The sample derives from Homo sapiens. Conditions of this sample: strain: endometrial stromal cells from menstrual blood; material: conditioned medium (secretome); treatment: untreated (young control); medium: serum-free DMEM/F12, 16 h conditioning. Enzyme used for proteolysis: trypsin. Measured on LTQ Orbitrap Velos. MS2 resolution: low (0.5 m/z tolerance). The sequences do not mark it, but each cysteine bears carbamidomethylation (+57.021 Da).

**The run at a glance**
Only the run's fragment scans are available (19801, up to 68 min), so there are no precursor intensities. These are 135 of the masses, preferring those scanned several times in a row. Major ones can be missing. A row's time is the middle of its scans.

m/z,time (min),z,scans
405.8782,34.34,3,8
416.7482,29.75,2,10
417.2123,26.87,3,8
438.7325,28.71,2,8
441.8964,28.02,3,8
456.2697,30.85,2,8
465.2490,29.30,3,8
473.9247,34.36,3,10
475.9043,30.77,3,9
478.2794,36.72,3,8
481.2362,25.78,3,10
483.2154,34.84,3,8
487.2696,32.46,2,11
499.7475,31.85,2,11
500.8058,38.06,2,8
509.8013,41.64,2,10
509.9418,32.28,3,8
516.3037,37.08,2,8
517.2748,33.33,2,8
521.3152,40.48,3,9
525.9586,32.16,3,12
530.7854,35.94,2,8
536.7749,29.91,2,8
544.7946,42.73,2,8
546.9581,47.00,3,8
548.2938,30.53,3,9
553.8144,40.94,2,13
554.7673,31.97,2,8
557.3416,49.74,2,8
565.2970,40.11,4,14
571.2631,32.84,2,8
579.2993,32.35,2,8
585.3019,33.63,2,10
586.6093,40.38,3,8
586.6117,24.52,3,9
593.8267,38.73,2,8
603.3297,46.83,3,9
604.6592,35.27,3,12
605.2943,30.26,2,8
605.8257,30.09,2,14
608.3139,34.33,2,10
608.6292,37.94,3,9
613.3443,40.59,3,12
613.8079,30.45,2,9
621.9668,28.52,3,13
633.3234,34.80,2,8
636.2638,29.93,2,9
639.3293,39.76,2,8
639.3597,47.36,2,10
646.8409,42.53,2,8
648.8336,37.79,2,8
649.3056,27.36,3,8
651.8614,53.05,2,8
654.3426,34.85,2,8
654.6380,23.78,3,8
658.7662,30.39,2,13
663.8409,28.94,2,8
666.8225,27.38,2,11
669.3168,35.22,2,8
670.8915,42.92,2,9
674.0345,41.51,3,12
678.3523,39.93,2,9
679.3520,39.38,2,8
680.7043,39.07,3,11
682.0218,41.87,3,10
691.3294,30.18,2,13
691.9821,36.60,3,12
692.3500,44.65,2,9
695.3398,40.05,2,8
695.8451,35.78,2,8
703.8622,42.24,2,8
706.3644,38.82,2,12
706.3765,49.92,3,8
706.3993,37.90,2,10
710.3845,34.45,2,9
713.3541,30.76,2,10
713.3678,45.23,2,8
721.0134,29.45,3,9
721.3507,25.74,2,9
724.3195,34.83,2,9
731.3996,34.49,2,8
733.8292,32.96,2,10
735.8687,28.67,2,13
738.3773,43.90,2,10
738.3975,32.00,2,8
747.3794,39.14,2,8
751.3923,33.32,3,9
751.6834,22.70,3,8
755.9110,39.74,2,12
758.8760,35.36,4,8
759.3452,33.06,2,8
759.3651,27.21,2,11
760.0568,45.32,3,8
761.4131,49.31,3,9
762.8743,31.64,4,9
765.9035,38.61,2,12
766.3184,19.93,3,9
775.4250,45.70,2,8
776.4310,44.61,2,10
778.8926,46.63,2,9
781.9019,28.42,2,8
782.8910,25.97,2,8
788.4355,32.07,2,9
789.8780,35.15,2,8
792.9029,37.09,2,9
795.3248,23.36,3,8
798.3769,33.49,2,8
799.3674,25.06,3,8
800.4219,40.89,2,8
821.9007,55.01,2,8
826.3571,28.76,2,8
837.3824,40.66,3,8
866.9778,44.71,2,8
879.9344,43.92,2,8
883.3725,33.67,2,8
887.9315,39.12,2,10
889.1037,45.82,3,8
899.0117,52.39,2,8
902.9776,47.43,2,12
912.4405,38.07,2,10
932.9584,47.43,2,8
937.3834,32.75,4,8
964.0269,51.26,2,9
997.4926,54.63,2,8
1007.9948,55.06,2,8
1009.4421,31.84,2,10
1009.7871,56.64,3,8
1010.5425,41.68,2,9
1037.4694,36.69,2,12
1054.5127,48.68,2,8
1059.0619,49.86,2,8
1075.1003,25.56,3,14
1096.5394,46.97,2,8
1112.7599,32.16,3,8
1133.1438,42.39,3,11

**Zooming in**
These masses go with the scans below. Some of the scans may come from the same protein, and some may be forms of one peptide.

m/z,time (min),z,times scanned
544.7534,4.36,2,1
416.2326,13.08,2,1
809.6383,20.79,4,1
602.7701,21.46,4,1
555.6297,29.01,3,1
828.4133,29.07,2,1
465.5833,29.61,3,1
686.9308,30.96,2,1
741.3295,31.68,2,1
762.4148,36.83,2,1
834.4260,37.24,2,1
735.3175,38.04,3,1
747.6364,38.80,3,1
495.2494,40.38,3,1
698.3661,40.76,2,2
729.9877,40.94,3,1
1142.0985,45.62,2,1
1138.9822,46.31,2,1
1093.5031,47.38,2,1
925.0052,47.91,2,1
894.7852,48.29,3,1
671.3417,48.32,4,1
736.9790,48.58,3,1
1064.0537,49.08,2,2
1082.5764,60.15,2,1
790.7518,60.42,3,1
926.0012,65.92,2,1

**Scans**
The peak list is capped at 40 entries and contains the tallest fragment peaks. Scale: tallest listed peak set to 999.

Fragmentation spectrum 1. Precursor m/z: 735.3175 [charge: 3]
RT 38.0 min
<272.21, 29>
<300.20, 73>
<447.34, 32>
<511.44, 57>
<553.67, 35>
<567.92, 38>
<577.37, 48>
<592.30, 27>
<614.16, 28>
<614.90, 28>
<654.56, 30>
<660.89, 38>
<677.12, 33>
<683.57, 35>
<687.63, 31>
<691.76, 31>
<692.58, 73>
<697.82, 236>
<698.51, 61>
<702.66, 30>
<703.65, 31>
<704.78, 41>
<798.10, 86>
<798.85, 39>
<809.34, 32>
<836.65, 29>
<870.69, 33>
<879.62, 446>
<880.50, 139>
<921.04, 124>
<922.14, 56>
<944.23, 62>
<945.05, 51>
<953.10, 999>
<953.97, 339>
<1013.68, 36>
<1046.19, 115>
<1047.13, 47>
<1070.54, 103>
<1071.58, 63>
Assigned peaks: 1013.68 -> y9; 1070.54 -> y10; 660.89 -> y12++; 798.10 -> y14++; 879.62 -> y15++; 953.10 -> y16++; 1046.19 -> y17++; 697.82 -> y17+++; 300.20 -> b2; 447.34 -> b3; 511.44 -> b7++; 567.92 -> b8++; 272.21 -> a2; 1071.58 -> y10 iso1
Candidate peptides:
  IWM(ox)YNCHIGGSFSEETEK, probability 90%

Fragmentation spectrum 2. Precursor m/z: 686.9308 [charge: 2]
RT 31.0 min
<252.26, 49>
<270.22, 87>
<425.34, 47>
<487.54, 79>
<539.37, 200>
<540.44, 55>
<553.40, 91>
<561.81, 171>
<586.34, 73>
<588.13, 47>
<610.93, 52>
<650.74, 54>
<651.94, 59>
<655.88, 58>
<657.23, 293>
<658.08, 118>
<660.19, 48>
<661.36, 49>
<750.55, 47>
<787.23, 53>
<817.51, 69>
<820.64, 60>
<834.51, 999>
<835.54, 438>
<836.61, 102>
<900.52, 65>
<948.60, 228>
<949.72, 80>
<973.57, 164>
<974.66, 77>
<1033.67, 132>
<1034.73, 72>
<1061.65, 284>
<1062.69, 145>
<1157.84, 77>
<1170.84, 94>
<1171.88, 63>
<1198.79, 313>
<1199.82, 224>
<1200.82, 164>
Assigned peaks: 425.34 -> y3; 553.40 -> y4; 834.51 -> y7; 588.13 -> y10++; 270.22 -> b3; 539.37 -> b5; 820.64 -> b8; 948.60 -> b9; 1061.65 -> b10; 1198.79 -> b11; 817.51 -> y7-NH3; 973.57 -> y8-NH3; 1157.84 -> y10-NH3; 252.26 -> b3-H2O; 1033.67 -> a10; 1170.84 -> a11; 540.44 -> b5 iso1; 835.54 -> y7 iso1; 949.72 -> b9 iso1; 974.66 -> y8-NH3 iso1; 1062.69 -> b10 iso1; 1199.82 -> b11 iso1
Candidate peptides:
  VVAIRPAIQIHR, probability 99%

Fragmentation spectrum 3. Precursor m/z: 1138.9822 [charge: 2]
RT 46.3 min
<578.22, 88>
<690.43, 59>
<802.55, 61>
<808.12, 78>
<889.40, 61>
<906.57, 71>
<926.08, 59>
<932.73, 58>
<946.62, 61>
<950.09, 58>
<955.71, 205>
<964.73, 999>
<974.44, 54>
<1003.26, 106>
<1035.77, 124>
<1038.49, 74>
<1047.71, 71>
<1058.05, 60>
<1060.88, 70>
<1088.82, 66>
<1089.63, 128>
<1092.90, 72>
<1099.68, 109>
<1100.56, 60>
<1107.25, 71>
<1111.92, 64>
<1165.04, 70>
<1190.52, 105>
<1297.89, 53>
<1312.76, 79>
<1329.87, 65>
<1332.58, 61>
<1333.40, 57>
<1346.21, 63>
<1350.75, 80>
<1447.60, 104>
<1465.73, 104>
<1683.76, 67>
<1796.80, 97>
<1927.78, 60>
Assigned peaks: 802.55 -> y7; 1089.63 -> y10; 1190.52 -> y11; 1350.75 -> y12; 1465.73 -> y13; 1927.78 -> y17; 964.73 -> y17++; 1796.80 -> b15; 1332.58 -> y12-H2O; 955.71 -> y17-H2O++; 1447.60 -> y13-H2O or a12; 1333.40 -> y12-H2O iso1
Candidate peptides:
  YWPFSMDCTGTEAHISSCK, probability 90%

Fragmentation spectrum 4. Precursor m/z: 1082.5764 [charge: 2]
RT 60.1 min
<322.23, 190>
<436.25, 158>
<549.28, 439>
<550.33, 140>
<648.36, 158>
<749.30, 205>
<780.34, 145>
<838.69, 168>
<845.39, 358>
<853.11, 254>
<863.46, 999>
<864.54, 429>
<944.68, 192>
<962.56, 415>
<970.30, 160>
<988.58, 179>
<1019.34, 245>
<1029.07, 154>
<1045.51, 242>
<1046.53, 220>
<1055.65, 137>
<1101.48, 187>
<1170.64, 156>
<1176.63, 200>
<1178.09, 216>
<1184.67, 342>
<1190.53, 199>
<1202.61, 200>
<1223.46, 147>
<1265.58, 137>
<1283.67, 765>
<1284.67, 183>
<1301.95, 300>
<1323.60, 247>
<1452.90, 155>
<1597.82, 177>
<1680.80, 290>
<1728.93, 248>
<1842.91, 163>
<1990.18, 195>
Assigned peaks: 322.23 -> y2; 436.25 -> y3; 549.28 -> y4; 648.36 -> y5; 749.30 -> y6; 863.46 -> y7; 962.56 -> y8; 1176.63 -> y10; 1323.60 -> y11; 1452.90 -> y12; 1680.80 -> y14; 988.58 -> b8; 1101.48 -> b9; 1202.61 -> b10; 1301.95 -> b11; 1728.93 -> b15; 1842.91 -> b16; 1990.18 -> b17; 845.39 -> y7-H2O; 1045.51 -> y9-H2O; 970.30 -> b8-H2O; 1184.67 -> b10-H2O; 1283.67 -> b11-H2O; 1597.82 -> b14-H2O; 550.33 -> y4 iso1; 864.54 -> y7 iso1
Candidate peptides:
  EIQLDLEM(ox)ITVNTVINFR, probability 99%

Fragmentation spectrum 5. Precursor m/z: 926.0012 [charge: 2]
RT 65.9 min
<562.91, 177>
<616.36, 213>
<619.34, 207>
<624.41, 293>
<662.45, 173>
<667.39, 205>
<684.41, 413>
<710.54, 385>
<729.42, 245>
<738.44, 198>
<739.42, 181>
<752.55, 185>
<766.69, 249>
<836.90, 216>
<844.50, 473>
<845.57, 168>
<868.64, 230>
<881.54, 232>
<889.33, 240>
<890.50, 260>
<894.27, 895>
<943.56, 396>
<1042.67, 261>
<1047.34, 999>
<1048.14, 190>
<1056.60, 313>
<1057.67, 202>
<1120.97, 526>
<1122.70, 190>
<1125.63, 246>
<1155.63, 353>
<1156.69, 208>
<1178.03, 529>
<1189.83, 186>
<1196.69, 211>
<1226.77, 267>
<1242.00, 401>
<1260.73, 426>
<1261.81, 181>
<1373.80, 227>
Assigned peaks: 616.36 -> y5; 729.42 -> y6; 844.50 -> y7; 943.56 -> y8; 1042.67 -> y9; 1260.73 -> y11; 1373.80 -> y12; 868.64 -> y15++; 662.45 -> b6; 1122.70 -> b10; 890.50 -> b8-H2O; 845.57 -> y7 iso1; 1261.81 -> y11 iso1
Candidate peptides:
  DKSFLAM(ox)VVDIVQELK, probability 99%

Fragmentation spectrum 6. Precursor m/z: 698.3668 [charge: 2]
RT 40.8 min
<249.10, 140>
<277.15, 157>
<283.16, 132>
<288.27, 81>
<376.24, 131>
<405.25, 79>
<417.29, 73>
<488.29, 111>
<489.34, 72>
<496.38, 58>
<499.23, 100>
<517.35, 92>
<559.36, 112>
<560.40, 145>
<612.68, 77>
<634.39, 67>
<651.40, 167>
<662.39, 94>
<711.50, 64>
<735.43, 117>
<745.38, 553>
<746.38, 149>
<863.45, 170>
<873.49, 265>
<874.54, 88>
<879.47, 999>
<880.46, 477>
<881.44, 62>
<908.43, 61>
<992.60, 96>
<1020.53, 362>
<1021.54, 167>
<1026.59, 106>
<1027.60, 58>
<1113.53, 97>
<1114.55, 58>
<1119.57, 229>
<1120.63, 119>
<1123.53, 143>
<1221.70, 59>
Assigned peaks: 288.27 -> y2; 417.29 -> y3; 488.29 -> y4; 559.36 -> y5; 745.38 -> y7; 873.49 -> y8; 1020.53 -> y9; 1119.57 -> y10; 560.40 -> y10++; 277.15 -> b2; 376.24 -> b3; 651.40 -> b5; 908.43 -> b8; 1221.70 -> b11; 634.39 -> b5-NH3; 249.10 -> a2; 746.38 -> y7 iso1; 874.54 -> y8 iso1; 1021.54 -> y9 iso1; 1120.63 -> y10 iso1
Candidate peptides:
  IYVFQGEAAEIR, probability 99%

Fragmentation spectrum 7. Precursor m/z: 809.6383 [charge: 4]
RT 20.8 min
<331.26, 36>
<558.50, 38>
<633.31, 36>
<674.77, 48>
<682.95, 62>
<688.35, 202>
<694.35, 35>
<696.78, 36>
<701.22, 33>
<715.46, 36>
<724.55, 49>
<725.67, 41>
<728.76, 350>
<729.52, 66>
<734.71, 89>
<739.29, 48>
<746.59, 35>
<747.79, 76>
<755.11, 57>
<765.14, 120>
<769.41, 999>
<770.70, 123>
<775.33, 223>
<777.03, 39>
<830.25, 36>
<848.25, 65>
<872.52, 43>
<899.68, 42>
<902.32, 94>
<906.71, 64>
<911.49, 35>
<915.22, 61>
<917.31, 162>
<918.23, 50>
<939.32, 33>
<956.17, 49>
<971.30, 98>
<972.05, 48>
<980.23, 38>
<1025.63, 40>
Assigned peaks: 775.33 -> y8; 688.35 -> b13++
Candidate peptides:
  KMGEFELAIVAGEFTDSEIM(ox)VM(ox)LGENGTGK, probability 30%
  KM(ox)GEFELAIVAGEFTDSEIM(ox)VMLGENGTGK, probability 25%
  KM(ox)GEFELAIVAGEFTDSEIMVM(ox)LGENGTGK, probability 5%
The peaks do not settle the modification site.

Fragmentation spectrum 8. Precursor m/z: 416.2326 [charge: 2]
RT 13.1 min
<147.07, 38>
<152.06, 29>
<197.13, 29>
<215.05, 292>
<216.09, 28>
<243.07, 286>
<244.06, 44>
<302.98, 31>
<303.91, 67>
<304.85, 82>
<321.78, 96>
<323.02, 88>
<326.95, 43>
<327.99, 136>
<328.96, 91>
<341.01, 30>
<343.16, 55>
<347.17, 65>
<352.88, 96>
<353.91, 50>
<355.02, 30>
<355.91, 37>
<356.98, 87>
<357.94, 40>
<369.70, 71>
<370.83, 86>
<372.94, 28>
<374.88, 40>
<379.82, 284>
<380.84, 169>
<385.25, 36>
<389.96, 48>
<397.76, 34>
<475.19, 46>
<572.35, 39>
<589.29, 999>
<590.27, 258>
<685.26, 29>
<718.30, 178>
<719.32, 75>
Assigned peaks: 147.07 -> y1; 347.17 -> y3; 475.19 -> y4; 589.29 -> y5; 718.30 -> y6; 243.07 -> b2; 356.98 -> b3; 685.26 -> b6; 215.05 -> a2; 590.27 -> y5 iso1; 719.32 -> y6 iso1
Candidate peptides:
  LENQSLK, probability 75%

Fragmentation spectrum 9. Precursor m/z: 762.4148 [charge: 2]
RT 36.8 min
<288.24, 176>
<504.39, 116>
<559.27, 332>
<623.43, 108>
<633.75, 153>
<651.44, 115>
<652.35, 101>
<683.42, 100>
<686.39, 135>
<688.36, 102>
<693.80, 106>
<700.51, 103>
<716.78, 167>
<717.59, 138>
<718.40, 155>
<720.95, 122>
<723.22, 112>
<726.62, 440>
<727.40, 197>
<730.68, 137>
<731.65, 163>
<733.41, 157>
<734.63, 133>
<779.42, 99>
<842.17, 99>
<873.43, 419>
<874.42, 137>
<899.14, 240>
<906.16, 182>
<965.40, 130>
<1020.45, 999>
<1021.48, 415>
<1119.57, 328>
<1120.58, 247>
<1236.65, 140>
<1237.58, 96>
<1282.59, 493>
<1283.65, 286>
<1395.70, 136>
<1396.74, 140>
Against scan 6, the neutral mass is about 128.10 Da heavier. Recurring here: scan 6's y2, y5, y8, y9 and y10. Shifted by that mass: scan 6's b3 to 504.39 (b4 here), b5 to 779.42 (b6 here).
Assigned peaks: 288.24 -> y2; 559.27 -> y5; 688.36 -> y6; 873.43 -> y8; 1020.45 -> y9; 1119.57 -> y10; 1282.59 -> y11; 1395.70 -> y12; 504.39 -> b4; 651.44 -> b5; 779.42 -> b6; 965.40 -> b8; 1236.65 -> b11; 623.43 -> a5; 874.42 -> y8 iso1; 1021.48 -> y9 iso1; 1120.58 -> y10 iso1; 1237.58 -> b11 iso1; 1283.65 -> y11 iso1; 1396.74 -> y12 iso1
Candidate peptides:
  KIYVFQGEAAEIR, probability 99%

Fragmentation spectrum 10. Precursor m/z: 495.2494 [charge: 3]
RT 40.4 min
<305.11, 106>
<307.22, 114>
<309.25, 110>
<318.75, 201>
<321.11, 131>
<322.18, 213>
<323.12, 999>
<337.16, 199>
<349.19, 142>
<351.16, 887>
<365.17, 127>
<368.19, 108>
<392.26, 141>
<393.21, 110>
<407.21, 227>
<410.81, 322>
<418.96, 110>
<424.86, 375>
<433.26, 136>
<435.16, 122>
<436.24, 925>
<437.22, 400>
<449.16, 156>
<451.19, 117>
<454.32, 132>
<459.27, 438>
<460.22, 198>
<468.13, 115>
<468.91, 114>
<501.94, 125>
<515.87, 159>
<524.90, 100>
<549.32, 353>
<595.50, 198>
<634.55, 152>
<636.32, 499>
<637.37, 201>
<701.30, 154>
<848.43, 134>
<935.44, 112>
Assigned peaks: 305.11 -> y3; 549.32 -> y5; 636.32 -> y6; 318.75 -> y6++; 392.26 -> y7++; 701.30 -> b7; 351.16 -> b7++; 848.43 -> b8; 424.86 -> b8++; 935.44 -> b9; 459.27 -> b9-H2O++; 468.13 -> b9++ or b5-H2O; 637.37 -> y6 iso1
Candidate peptides:
  QSVGNKSM(ox)SFPTGK, probability 60%

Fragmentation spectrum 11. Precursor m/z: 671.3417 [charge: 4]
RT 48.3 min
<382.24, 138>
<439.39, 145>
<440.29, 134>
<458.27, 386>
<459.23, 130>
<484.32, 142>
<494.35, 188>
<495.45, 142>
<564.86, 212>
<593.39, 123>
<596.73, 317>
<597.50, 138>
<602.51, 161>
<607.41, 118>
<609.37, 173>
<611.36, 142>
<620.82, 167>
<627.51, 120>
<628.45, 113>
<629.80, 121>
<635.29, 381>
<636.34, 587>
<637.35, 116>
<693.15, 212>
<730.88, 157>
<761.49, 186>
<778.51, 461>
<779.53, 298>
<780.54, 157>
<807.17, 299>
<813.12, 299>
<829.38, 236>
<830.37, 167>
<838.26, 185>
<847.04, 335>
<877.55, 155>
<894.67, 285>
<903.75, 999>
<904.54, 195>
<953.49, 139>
Assigned peaks: 494.35 -> y4; 607.41 -> y5; 778.51 -> y7; 877.55 -> y8; 439.39 -> y8++; 813.12 -> y22+++; 847.04 -> b15++; 903.75 -> b16++; 761.49 -> y7-NH3; 894.67 -> b16-H2O++; 779.53 -> y7 iso1
Candidate peptides:
  VFSDINASHKDYDLSIVNGLFAEK, probability 90%

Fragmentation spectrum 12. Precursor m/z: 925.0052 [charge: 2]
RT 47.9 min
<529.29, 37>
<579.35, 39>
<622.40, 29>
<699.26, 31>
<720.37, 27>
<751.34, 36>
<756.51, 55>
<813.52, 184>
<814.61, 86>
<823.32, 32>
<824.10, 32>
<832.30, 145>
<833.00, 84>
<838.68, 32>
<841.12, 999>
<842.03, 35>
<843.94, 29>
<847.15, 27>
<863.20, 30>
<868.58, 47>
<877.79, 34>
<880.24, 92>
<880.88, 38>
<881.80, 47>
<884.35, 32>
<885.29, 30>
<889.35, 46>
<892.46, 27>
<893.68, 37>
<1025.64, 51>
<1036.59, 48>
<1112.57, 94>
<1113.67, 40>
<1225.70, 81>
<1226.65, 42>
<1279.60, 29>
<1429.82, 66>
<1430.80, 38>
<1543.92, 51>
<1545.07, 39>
Assigned peaks: 529.29 -> y5; 756.51 -> y8; 813.52 -> y9; 1025.64 -> y11; 1112.57 -> y12; 1225.70 -> y13; 1429.82 -> y15; 1543.92 -> y16; 841.12 -> y17++; 1036.59 -> b10; 720.37 -> b7-NH3; 814.61 -> y9 iso1; 1113.67 -> y12 iso1; 1226.65 -> y13 iso1; 1430.80 -> y15 iso1; 1545.07 -> y16 iso1
Candidate peptides:
  APHNGFLSLVGGGLGPVTR, probability 99%

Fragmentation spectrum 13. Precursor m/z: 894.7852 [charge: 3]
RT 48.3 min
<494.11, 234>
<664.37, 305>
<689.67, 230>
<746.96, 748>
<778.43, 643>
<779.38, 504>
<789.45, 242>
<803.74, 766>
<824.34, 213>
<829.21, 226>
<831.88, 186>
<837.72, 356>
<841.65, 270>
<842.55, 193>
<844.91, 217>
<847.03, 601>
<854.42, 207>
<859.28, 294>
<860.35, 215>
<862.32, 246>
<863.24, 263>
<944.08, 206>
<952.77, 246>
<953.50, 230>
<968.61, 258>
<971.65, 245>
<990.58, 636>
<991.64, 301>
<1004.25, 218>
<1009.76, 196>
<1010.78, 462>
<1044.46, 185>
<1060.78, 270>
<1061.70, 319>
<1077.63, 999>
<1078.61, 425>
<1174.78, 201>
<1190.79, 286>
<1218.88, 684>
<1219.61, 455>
Assigned peaks: 664.37 -> y6; 778.43 -> y7; 990.58 -> y9; 1077.63 -> y10; 1190.79 -> y11; 968.61 -> y17++; 1004.25 -> y18++; 1218.88 -> y22++; 689.67 -> b12++; 746.96 -> b13++; 803.74 -> b14++; 847.03 -> b15++; 944.08 -> b17-H2O++; 991.64 -> y9 iso1; 1078.61 -> y10 iso1
Candidate peptides:
  VFSDINASHKDYDLSIVNGLFAEK, probability 99%

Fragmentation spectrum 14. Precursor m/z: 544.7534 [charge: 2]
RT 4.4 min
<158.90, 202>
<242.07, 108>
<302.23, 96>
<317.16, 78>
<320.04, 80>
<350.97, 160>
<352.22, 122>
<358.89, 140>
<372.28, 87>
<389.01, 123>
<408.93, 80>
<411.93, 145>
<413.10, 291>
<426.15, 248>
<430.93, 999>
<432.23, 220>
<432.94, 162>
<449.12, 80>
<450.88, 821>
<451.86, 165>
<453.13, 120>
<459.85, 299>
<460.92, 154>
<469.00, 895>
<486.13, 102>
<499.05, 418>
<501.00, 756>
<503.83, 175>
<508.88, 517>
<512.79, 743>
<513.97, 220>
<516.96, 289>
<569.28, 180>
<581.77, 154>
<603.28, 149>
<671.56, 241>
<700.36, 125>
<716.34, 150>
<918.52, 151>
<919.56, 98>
Assigned peaks: 432.23 -> y3; 569.28 -> y4; 700.36 -> y5; 350.97 -> y5++; 918.52 -> y7; 459.85 -> y7++; 242.07 -> b3; 389.01 -> b4; 450.88 -> y7-H2O++; 320.04 -> b6-H2O++; 919.56 -> y7 iso1
Candidate peptides:
  AVAM(ox)MHQER, probability 75%
  AVAMM(ox)HQER, probability 25%
The peaks do not settle the modification site.

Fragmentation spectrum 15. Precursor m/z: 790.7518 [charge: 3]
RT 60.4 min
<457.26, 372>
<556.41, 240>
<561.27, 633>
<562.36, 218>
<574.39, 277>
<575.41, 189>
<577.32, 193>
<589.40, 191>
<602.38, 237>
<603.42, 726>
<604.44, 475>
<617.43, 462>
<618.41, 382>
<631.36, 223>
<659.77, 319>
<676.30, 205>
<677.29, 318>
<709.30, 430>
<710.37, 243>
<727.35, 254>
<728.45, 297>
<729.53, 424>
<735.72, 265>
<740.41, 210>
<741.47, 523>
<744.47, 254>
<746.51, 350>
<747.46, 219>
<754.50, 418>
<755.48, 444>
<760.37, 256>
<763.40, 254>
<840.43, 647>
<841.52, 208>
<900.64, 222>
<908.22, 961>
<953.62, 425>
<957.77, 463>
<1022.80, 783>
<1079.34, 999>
Assigned peaks: 457.26 -> y3; 556.41 -> y4; 741.47 -> y6; 840.43 -> y7; 953.62 -> y8; 1022.80 -> y20++; 1079.34 -> y21++; 740.41 -> b8; 659.77 -> b14++; 709.30 -> b15++; 908.22 -> b19++; 957.77 -> b20++; 763.40 -> y14-H2O++; 577.32 -> b13-H2O++; 841.52 -> y7 iso1
Candidate peptides:
  NVIGEGGISSSAVM(ox)VLVNAVYFK, probability 90%

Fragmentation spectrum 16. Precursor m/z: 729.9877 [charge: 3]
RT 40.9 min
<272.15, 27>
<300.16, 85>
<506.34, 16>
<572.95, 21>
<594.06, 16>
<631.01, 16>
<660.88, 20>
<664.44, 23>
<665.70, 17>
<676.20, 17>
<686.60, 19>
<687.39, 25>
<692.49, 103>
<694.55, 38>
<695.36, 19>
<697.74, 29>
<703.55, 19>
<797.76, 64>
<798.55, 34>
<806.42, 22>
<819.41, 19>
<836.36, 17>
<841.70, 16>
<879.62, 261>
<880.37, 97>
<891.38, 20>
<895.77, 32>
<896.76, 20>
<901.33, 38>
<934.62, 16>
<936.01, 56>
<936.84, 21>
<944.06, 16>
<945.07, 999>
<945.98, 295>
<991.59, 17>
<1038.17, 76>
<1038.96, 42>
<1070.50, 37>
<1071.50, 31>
Against scan 1, this peptide measures about 15.99 Da lighter. Recurring here: that scan's b2, y10, y14++ and y15++. Moved by the same mass, divided by the ion's charge: that scan's y16++ to 945.07, y17++ to 1038.17, y17+++ to 692.49.
Assigned peaks: 1070.50 -> y10; 797.76 -> y14++; 879.62 -> y15++; 945.07 -> y16++; 1038.17 -> y17++; 692.49 -> y17+++; 300.16 -> b2; 936.01 -> y16-H2O++; 272.15 -> a2; 1071.50 -> y10 iso1
Candidate peptides:
  IWMYNCHIGGSFSEETEK, probability 90%

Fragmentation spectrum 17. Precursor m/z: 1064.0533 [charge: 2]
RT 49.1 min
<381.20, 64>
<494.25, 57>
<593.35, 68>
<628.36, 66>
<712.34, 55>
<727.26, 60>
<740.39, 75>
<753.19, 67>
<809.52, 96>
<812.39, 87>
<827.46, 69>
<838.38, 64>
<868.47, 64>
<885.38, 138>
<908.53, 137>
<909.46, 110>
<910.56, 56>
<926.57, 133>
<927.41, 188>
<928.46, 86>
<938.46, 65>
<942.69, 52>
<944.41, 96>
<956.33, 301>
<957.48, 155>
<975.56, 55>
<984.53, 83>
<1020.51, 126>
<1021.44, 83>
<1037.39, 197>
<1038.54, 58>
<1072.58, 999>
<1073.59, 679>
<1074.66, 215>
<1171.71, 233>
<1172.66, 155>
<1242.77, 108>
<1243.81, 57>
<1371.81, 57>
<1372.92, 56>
Assigned peaks: 975.56 -> y9; 1072.58 -> y10; 1171.71 -> y11; 1242.77 -> y12; 1371.81 -> y13; 942.69 -> y18++; 628.36 -> b6; 885.38 -> b8; 956.33 -> b9; 812.39 -> y16-H2O++; 868.47 -> b8-NH3; 938.46 -> b9-H2O; 1037.39 -> b10-H2O; 957.48 -> b9 iso1; 1073.59 -> y10 iso1; 1172.66 -> y11 iso1; 1243.81 -> y12 iso1; 1372.92 -> y13 iso1
Candidate peptides:
  DQLEAAQEAVPPADIVFSVK, probability 90%

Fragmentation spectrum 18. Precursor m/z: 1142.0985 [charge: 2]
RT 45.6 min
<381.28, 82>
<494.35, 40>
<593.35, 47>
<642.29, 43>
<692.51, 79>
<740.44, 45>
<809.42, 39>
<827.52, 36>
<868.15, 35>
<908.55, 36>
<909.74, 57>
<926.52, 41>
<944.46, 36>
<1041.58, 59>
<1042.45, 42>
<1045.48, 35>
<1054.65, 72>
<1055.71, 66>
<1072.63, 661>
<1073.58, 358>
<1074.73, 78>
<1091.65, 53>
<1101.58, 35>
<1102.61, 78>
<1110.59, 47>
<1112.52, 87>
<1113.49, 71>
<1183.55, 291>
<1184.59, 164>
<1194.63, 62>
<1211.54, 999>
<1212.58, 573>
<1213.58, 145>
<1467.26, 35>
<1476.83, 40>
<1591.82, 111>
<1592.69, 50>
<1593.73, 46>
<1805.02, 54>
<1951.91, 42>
Compared with scan 17, the neutral mass is about 156.09 Da heavier. Recurring here: scan 17's y10. Shifted by that mass: scan 17's b8 to 1041.58 (b9 here), b9 to 1112.52 (b10 here).
Assigned peaks: 692.51 -> y6; 1072.63 -> y10; 642.29 -> b5; 1041.58 -> b9; 1112.52 -> b10; 1211.54 -> b11; 1476.83 -> b14; 1591.82 -> b15; 1054.65 -> y10-H2O; 1194.63 -> b11-NH3; 1183.55 -> a11; 1042.45 -> b9 iso1; 1073.58 -> y10 iso1; 1113.49 -> b10 iso1; 1212.58 -> b11 iso1; 1592.69 -> b15 iso1
Candidate peptides:
  RDQLEAAQEAVPPADIVFSVK, probability 90%

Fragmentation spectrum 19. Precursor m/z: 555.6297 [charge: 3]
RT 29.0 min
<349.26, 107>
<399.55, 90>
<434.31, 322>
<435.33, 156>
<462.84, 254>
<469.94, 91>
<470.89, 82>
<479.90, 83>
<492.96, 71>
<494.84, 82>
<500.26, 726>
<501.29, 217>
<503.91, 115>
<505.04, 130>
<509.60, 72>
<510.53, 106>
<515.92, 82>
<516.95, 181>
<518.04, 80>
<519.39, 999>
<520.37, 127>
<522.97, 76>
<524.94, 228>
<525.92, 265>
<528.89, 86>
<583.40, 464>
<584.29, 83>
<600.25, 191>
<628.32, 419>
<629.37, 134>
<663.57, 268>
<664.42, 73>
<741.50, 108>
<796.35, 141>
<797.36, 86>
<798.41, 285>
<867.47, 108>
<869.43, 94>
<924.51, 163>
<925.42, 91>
Assigned peaks: 924.51 -> y7; 462.84 -> y7++; 519.39 -> y8++; 583.40 -> y9++; 500.26 -> b4; 628.32 -> b5; 741.50 -> b6; 501.29 -> b4 iso1; 629.37 -> b5 iso1; 925.42 -> y7 iso1
Candidate peptides:
  TFNHKLTFVHHQR, probability 90%

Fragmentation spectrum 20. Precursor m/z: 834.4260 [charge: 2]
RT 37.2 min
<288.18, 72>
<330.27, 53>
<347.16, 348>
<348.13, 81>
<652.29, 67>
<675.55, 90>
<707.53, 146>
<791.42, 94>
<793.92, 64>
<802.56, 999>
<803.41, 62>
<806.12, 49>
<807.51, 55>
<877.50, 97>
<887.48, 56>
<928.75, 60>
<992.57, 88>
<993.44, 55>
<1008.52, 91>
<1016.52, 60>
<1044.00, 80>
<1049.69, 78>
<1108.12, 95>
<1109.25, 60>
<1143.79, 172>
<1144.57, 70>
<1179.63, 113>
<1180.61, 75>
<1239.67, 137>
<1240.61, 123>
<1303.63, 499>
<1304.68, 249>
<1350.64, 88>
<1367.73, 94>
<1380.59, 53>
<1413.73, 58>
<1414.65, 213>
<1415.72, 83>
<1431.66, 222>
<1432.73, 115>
Assigned peaks: 288.18 -> y2; 877.50 -> y7; 992.57 -> y8; 1303.63 -> y11; 652.29 -> y11++; 1431.66 -> y12; 791.42 -> b7; 1180.61 -> b10; 1380.59 -> b12; 1413.73 -> y12-H2O; 1414.65 -> y12-NH3; 707.53 -> y12-H2O++; 347.16 -> b3-H2O; 887.48 -> b8-NH3; 993.44 -> y8 iso1; 1304.68 -> y11 iso1; 1415.72 -> y12-NH3 iso1; 1432.73 -> y12 iso1
Candidate peptides:
  HVQPTLDLM(ox)EAELR, probability 90%

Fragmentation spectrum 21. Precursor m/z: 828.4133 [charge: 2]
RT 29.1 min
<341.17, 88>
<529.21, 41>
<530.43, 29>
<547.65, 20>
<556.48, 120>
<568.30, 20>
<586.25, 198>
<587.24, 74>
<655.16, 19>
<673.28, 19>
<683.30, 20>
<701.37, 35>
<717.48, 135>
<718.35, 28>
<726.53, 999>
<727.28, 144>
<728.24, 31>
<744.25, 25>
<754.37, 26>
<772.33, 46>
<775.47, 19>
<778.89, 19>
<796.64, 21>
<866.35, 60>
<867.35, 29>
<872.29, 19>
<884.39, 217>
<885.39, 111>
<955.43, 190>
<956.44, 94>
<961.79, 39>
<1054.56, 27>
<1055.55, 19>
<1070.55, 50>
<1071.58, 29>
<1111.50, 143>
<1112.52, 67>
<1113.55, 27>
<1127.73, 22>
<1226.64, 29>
Assigned peaks: 884.39 -> y8; 772.33 -> b6; 1111.50 -> b9; 556.48 -> b9++; 1226.64 -> b10; 726.53 -> b12++; 744.25 -> a6
Candidate peptides:
  EERENNLPEDILGK, probability 90%

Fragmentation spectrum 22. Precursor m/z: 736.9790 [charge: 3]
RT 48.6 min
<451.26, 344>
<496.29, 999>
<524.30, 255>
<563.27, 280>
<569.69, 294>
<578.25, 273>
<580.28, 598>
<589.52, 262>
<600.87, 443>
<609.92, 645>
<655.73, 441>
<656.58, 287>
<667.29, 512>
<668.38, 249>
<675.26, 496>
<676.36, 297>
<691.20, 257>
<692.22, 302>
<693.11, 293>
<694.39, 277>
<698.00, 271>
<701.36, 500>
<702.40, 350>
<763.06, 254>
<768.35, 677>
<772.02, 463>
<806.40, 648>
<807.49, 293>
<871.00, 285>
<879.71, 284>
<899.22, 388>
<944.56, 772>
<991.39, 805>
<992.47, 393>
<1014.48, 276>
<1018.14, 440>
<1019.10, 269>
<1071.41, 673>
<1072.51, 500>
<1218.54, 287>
Assigned peaks: 451.26 -> y3; 580.28 -> y4; 667.29 -> y5; 768.35 -> y6; 1014.48 -> y8; 1071.41 -> y9; 1218.54 -> y10; 609.92 -> y10++; 675.26 -> b6; 806.40 -> b7; 991.39 -> b9; 496.29 -> b9++; 569.69 -> b10++; 655.73 -> b12++; 772.02 -> b14++; 879.71 -> b16++; 944.56 -> b17++; 1018.14 -> b18++; 563.27 -> y4-NH3; 589.52 -> b11-H2O++; 763.06 -> b14-H2O++; 871.00 -> b16-H2O++; 668.38 -> y5 iso1; 807.49 -> b7 iso1; 992.47 -> b9 iso1; 1072.51 -> y9 iso1
Candidate peptides:
  HSFTMAMNAFGDMTSEEFR, probability 99%

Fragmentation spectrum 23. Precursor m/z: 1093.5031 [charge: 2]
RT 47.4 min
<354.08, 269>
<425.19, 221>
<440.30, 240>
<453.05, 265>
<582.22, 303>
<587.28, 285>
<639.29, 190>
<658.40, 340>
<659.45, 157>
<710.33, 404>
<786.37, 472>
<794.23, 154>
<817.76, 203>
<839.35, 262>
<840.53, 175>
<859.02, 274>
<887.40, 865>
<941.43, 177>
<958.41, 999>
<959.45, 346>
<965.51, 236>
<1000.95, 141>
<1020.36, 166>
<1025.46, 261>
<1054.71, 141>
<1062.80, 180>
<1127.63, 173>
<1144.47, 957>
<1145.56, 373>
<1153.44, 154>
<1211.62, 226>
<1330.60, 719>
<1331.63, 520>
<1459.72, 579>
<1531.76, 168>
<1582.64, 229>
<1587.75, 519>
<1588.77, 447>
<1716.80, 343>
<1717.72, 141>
Assigned peaks: 440.30 -> y3; 587.28 -> y4; 658.40 -> y5; 786.37 -> y6; 887.40 -> y7; 958.41 -> y8; 1144.47 -> y9; 1330.60 -> y10; 1459.72 -> y11; 1587.75 -> y13; 794.23 -> y13++; 1716.80 -> y14; 859.02 -> y14++; 965.51 -> y17++; 1000.95 -> y18++; 941.43 -> y8-NH3; 354.08 -> b5-NH3; 453.05 -> b6-NH3; 582.22 -> b7-NH3; 639.29 -> b8-NH3; 710.33 -> b9-NH3; 839.35 -> b10-NH3; 1025.46 -> b11-NH3; 1582.64 -> b16-NH3; 659.45 -> y5 iso1; 840.53 -> b10-NH3 iso1; 959.45 -> y8 iso1; 1145.56 -> y9 iso1; 1331.63 -> y10 iso1; 1588.77 -> y13 iso1; 1717.72 -> y14 iso1
Candidate peptides:
  QGAGGVEGAEWWATQAFHQR, probability 90%

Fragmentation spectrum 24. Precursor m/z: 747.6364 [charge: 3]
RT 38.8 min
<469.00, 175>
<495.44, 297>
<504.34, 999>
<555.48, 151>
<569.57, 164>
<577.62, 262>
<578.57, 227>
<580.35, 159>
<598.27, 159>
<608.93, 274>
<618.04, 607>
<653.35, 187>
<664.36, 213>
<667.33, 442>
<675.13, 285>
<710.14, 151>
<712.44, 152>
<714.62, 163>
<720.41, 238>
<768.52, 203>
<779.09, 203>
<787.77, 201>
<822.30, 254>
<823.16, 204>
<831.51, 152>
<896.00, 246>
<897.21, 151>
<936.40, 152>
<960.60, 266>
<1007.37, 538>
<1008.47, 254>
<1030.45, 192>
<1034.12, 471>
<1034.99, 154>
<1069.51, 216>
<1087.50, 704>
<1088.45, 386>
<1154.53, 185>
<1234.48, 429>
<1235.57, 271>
Against scan 22, this peptide measures about 31.97 Da heavier. Recurring here: that scan's y4 and y5. Shifted by that mass, divided by the ion's charge: scan 22's b14++ to 787.77, b16++ to 896.00, b17++ to 960.60, b18++ to 1034.12.
Assigned peaks: 580.35 -> y4; 667.33 -> y5; 1030.45 -> y8; 1087.50 -> y9; 1234.48 -> y10; 618.04 -> y10++; 653.35 -> y11++; 822.30 -> b7; 936.40 -> b8; 1007.37 -> b9; 504.34 -> b9++; 1154.53 -> b10; 577.62 -> b10++; 787.77 -> b14++; 831.51 -> b15++; 896.00 -> b16++; 960.60 -> b17++; 1034.12 -> b18++; 608.93 -> y10-H2O++; 495.44 -> b9-H2O++; 1008.47 -> b9 iso1; 1088.45 -> y9 iso1; 1235.57 -> y10 iso1
Candidate peptides:
  HSFTM(ox)AMNAFGDM(ox)TSEEFR, probability 60%
  HSFTMAM(ox)NAFGDM(ox)TSEEFR, probability 40%
The peaks do not settle the modification site.

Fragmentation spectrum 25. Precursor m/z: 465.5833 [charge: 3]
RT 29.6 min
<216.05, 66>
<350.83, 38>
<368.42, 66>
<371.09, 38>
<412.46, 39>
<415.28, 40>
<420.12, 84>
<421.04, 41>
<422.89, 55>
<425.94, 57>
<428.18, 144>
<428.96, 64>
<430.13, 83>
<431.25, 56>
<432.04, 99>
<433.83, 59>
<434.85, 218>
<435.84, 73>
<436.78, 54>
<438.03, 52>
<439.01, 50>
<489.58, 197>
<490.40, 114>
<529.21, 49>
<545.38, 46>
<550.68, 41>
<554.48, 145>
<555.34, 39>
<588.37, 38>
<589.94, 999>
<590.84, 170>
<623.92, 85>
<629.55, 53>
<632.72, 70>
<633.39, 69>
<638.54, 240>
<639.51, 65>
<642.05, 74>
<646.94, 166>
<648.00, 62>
Assigned peaks: 489.58 -> y9++
Candidate peptides:
  AFAKALGVM(ox)DDLK, probability 90%

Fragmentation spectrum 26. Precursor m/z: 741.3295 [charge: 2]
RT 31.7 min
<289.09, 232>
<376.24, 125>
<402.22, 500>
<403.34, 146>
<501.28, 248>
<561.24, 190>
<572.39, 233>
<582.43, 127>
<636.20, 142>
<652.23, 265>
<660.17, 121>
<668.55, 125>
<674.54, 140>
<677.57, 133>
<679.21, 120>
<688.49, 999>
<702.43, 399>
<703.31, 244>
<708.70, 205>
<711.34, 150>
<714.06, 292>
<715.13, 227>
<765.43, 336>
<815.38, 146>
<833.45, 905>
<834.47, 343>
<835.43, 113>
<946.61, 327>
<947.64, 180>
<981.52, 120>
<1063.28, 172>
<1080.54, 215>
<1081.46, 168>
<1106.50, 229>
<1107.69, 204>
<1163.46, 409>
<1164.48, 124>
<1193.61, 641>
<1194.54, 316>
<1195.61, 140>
Assigned peaks: 402.22 -> y3; 501.28 -> y4; 572.39 -> y5; 833.45 -> y7; 946.61 -> y8; 1106.50 -> y9; 1193.61 -> y10; 376.24 -> b3; 981.52 -> b8; 1080.54 -> b9; 815.38 -> y7-H2O; 1063.28 -> b9-NH3; 289.09 -> b2 or y2; 403.34 -> y3 iso1; 834.47 -> y7 iso1; 947.64 -> y8 iso1; 1081.46 -> b9 iso1; 1194.54 -> y10 iso1
Candidate peptides:
  CQSCITCAVINR, probability 90%

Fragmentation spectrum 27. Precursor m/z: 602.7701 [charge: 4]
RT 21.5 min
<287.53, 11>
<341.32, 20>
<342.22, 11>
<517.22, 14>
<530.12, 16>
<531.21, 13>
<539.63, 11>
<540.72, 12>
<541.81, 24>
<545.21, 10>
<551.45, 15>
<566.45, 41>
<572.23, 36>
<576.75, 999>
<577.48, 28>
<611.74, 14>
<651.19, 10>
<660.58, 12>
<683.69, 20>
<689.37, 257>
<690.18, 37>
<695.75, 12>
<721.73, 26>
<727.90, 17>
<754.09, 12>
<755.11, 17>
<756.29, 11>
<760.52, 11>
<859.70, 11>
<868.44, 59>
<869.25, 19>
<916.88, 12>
Assigned peaks: 689.37 -> b14++; 341.32 -> b4-H2O
Candidate peptides:
  VATSTDPSCSGFAPPDFNHCLK, probability 60%

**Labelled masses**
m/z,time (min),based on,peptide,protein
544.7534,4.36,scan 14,AVAM(ox)MHQER (site uncertain),SERPINB7
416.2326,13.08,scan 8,LENQSLK (uncertain),-
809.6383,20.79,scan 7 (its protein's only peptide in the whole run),KMGEFELAIVAGEFTDSEIM(ox)VM(ox)LGENGTGK (only a guess),"ABCE1, if the peptide is right (rests on one peptide)"
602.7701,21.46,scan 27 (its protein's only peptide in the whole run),VATSTDPSCSGFAPPDFNHCLK (uncertain),"SLC22A17, if the peptide is right (rests on one peptide)"
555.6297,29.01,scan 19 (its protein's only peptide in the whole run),TFNHKLTFVHHQR,ZNF132 (rests on one peptide)
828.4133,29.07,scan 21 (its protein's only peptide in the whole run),EERENNLPEDILGK,DLGAP1 (rests on one peptide)
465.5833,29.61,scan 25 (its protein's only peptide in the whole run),AFAKALGVM(ox)DDLK,MGAT1 (rests on one peptide)
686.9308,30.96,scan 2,VVAIRPAIQIHR,CSPG4
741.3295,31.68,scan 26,CQSCITCAVINR,EDA2R
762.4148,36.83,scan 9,KIYVFQGEAAEIR,CSPG4
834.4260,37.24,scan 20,HVQPTLDLM(ox)EAELR,CSPG4
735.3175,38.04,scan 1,IWM(ox)YNCHIGGSFSEETEK,LOXL2
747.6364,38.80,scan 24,HSFTM(ox)AMNAFGDM(ox)TSEEFR (site uncertain),CTSL
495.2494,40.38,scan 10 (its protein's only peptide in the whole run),QSVGNKSM(ox)SFPTGK (uncertain),"EXOSC10, if the peptide is right (rests on one peptide)"
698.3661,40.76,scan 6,IYVFQGEAAEIR,CSPG4
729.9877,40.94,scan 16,IWMYNCHIGGSFSEETEK,LOXL2
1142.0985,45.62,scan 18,RDQLEAAQEAVPPADIVFSVK,CSPG4
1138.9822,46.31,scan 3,YWPFSMDCTGTEAHISSCK,LOXL2
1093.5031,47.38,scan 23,QGAGGVEGAEWWATQAFHQR,CSPG4
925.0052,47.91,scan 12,APHNGFLSLVGGGLGPVTR,CSPG4
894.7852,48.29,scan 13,VFSDINASHKDYDLSIVNGLFAEK,SERPINB7
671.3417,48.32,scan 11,VFSDINASHKDYDLSIVNGLFAEK,SERPINB7
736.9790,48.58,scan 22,HSFTMAMNAFGDMTSEEFR,CTSL
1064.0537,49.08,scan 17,DQLEAAQEAVPPADIVFSVK,CSPG4
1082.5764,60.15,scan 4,EIQLDLEM(ox)ITVNTVINFR,FBLN5
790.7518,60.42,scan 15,NVIGEGGISSSAVM(ox)VLVNAVYFK,SERPINB7
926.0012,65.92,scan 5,DKSFLAM(ox)VVDIVQELK,PDXK

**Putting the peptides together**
- Scans 1, 3 and 16: 2 peptides of Lysyl oxidase homolog 2 (LOXL2, Q9Y4K0). These scans cover residues 258-276 and 741-758 of its 774 residues.
- Scans 2, 6, 9, 12, 17, 18, 20 and 23: 8 peptides of Chondroitin sulfate proteoglycan 4 (CSPG4, Q6UVK1). These scans cover residues 451-464, 656-667, 715-734, 1246-1279 and 1875-1893 of its 2322 residues.
- Scans 11, 13, 14 and 15: 3 peptides of Serpin B7 (SERPINB7, O75635). These scans cover residues 83-106, 156-178 and 204-212 of its 380 residues.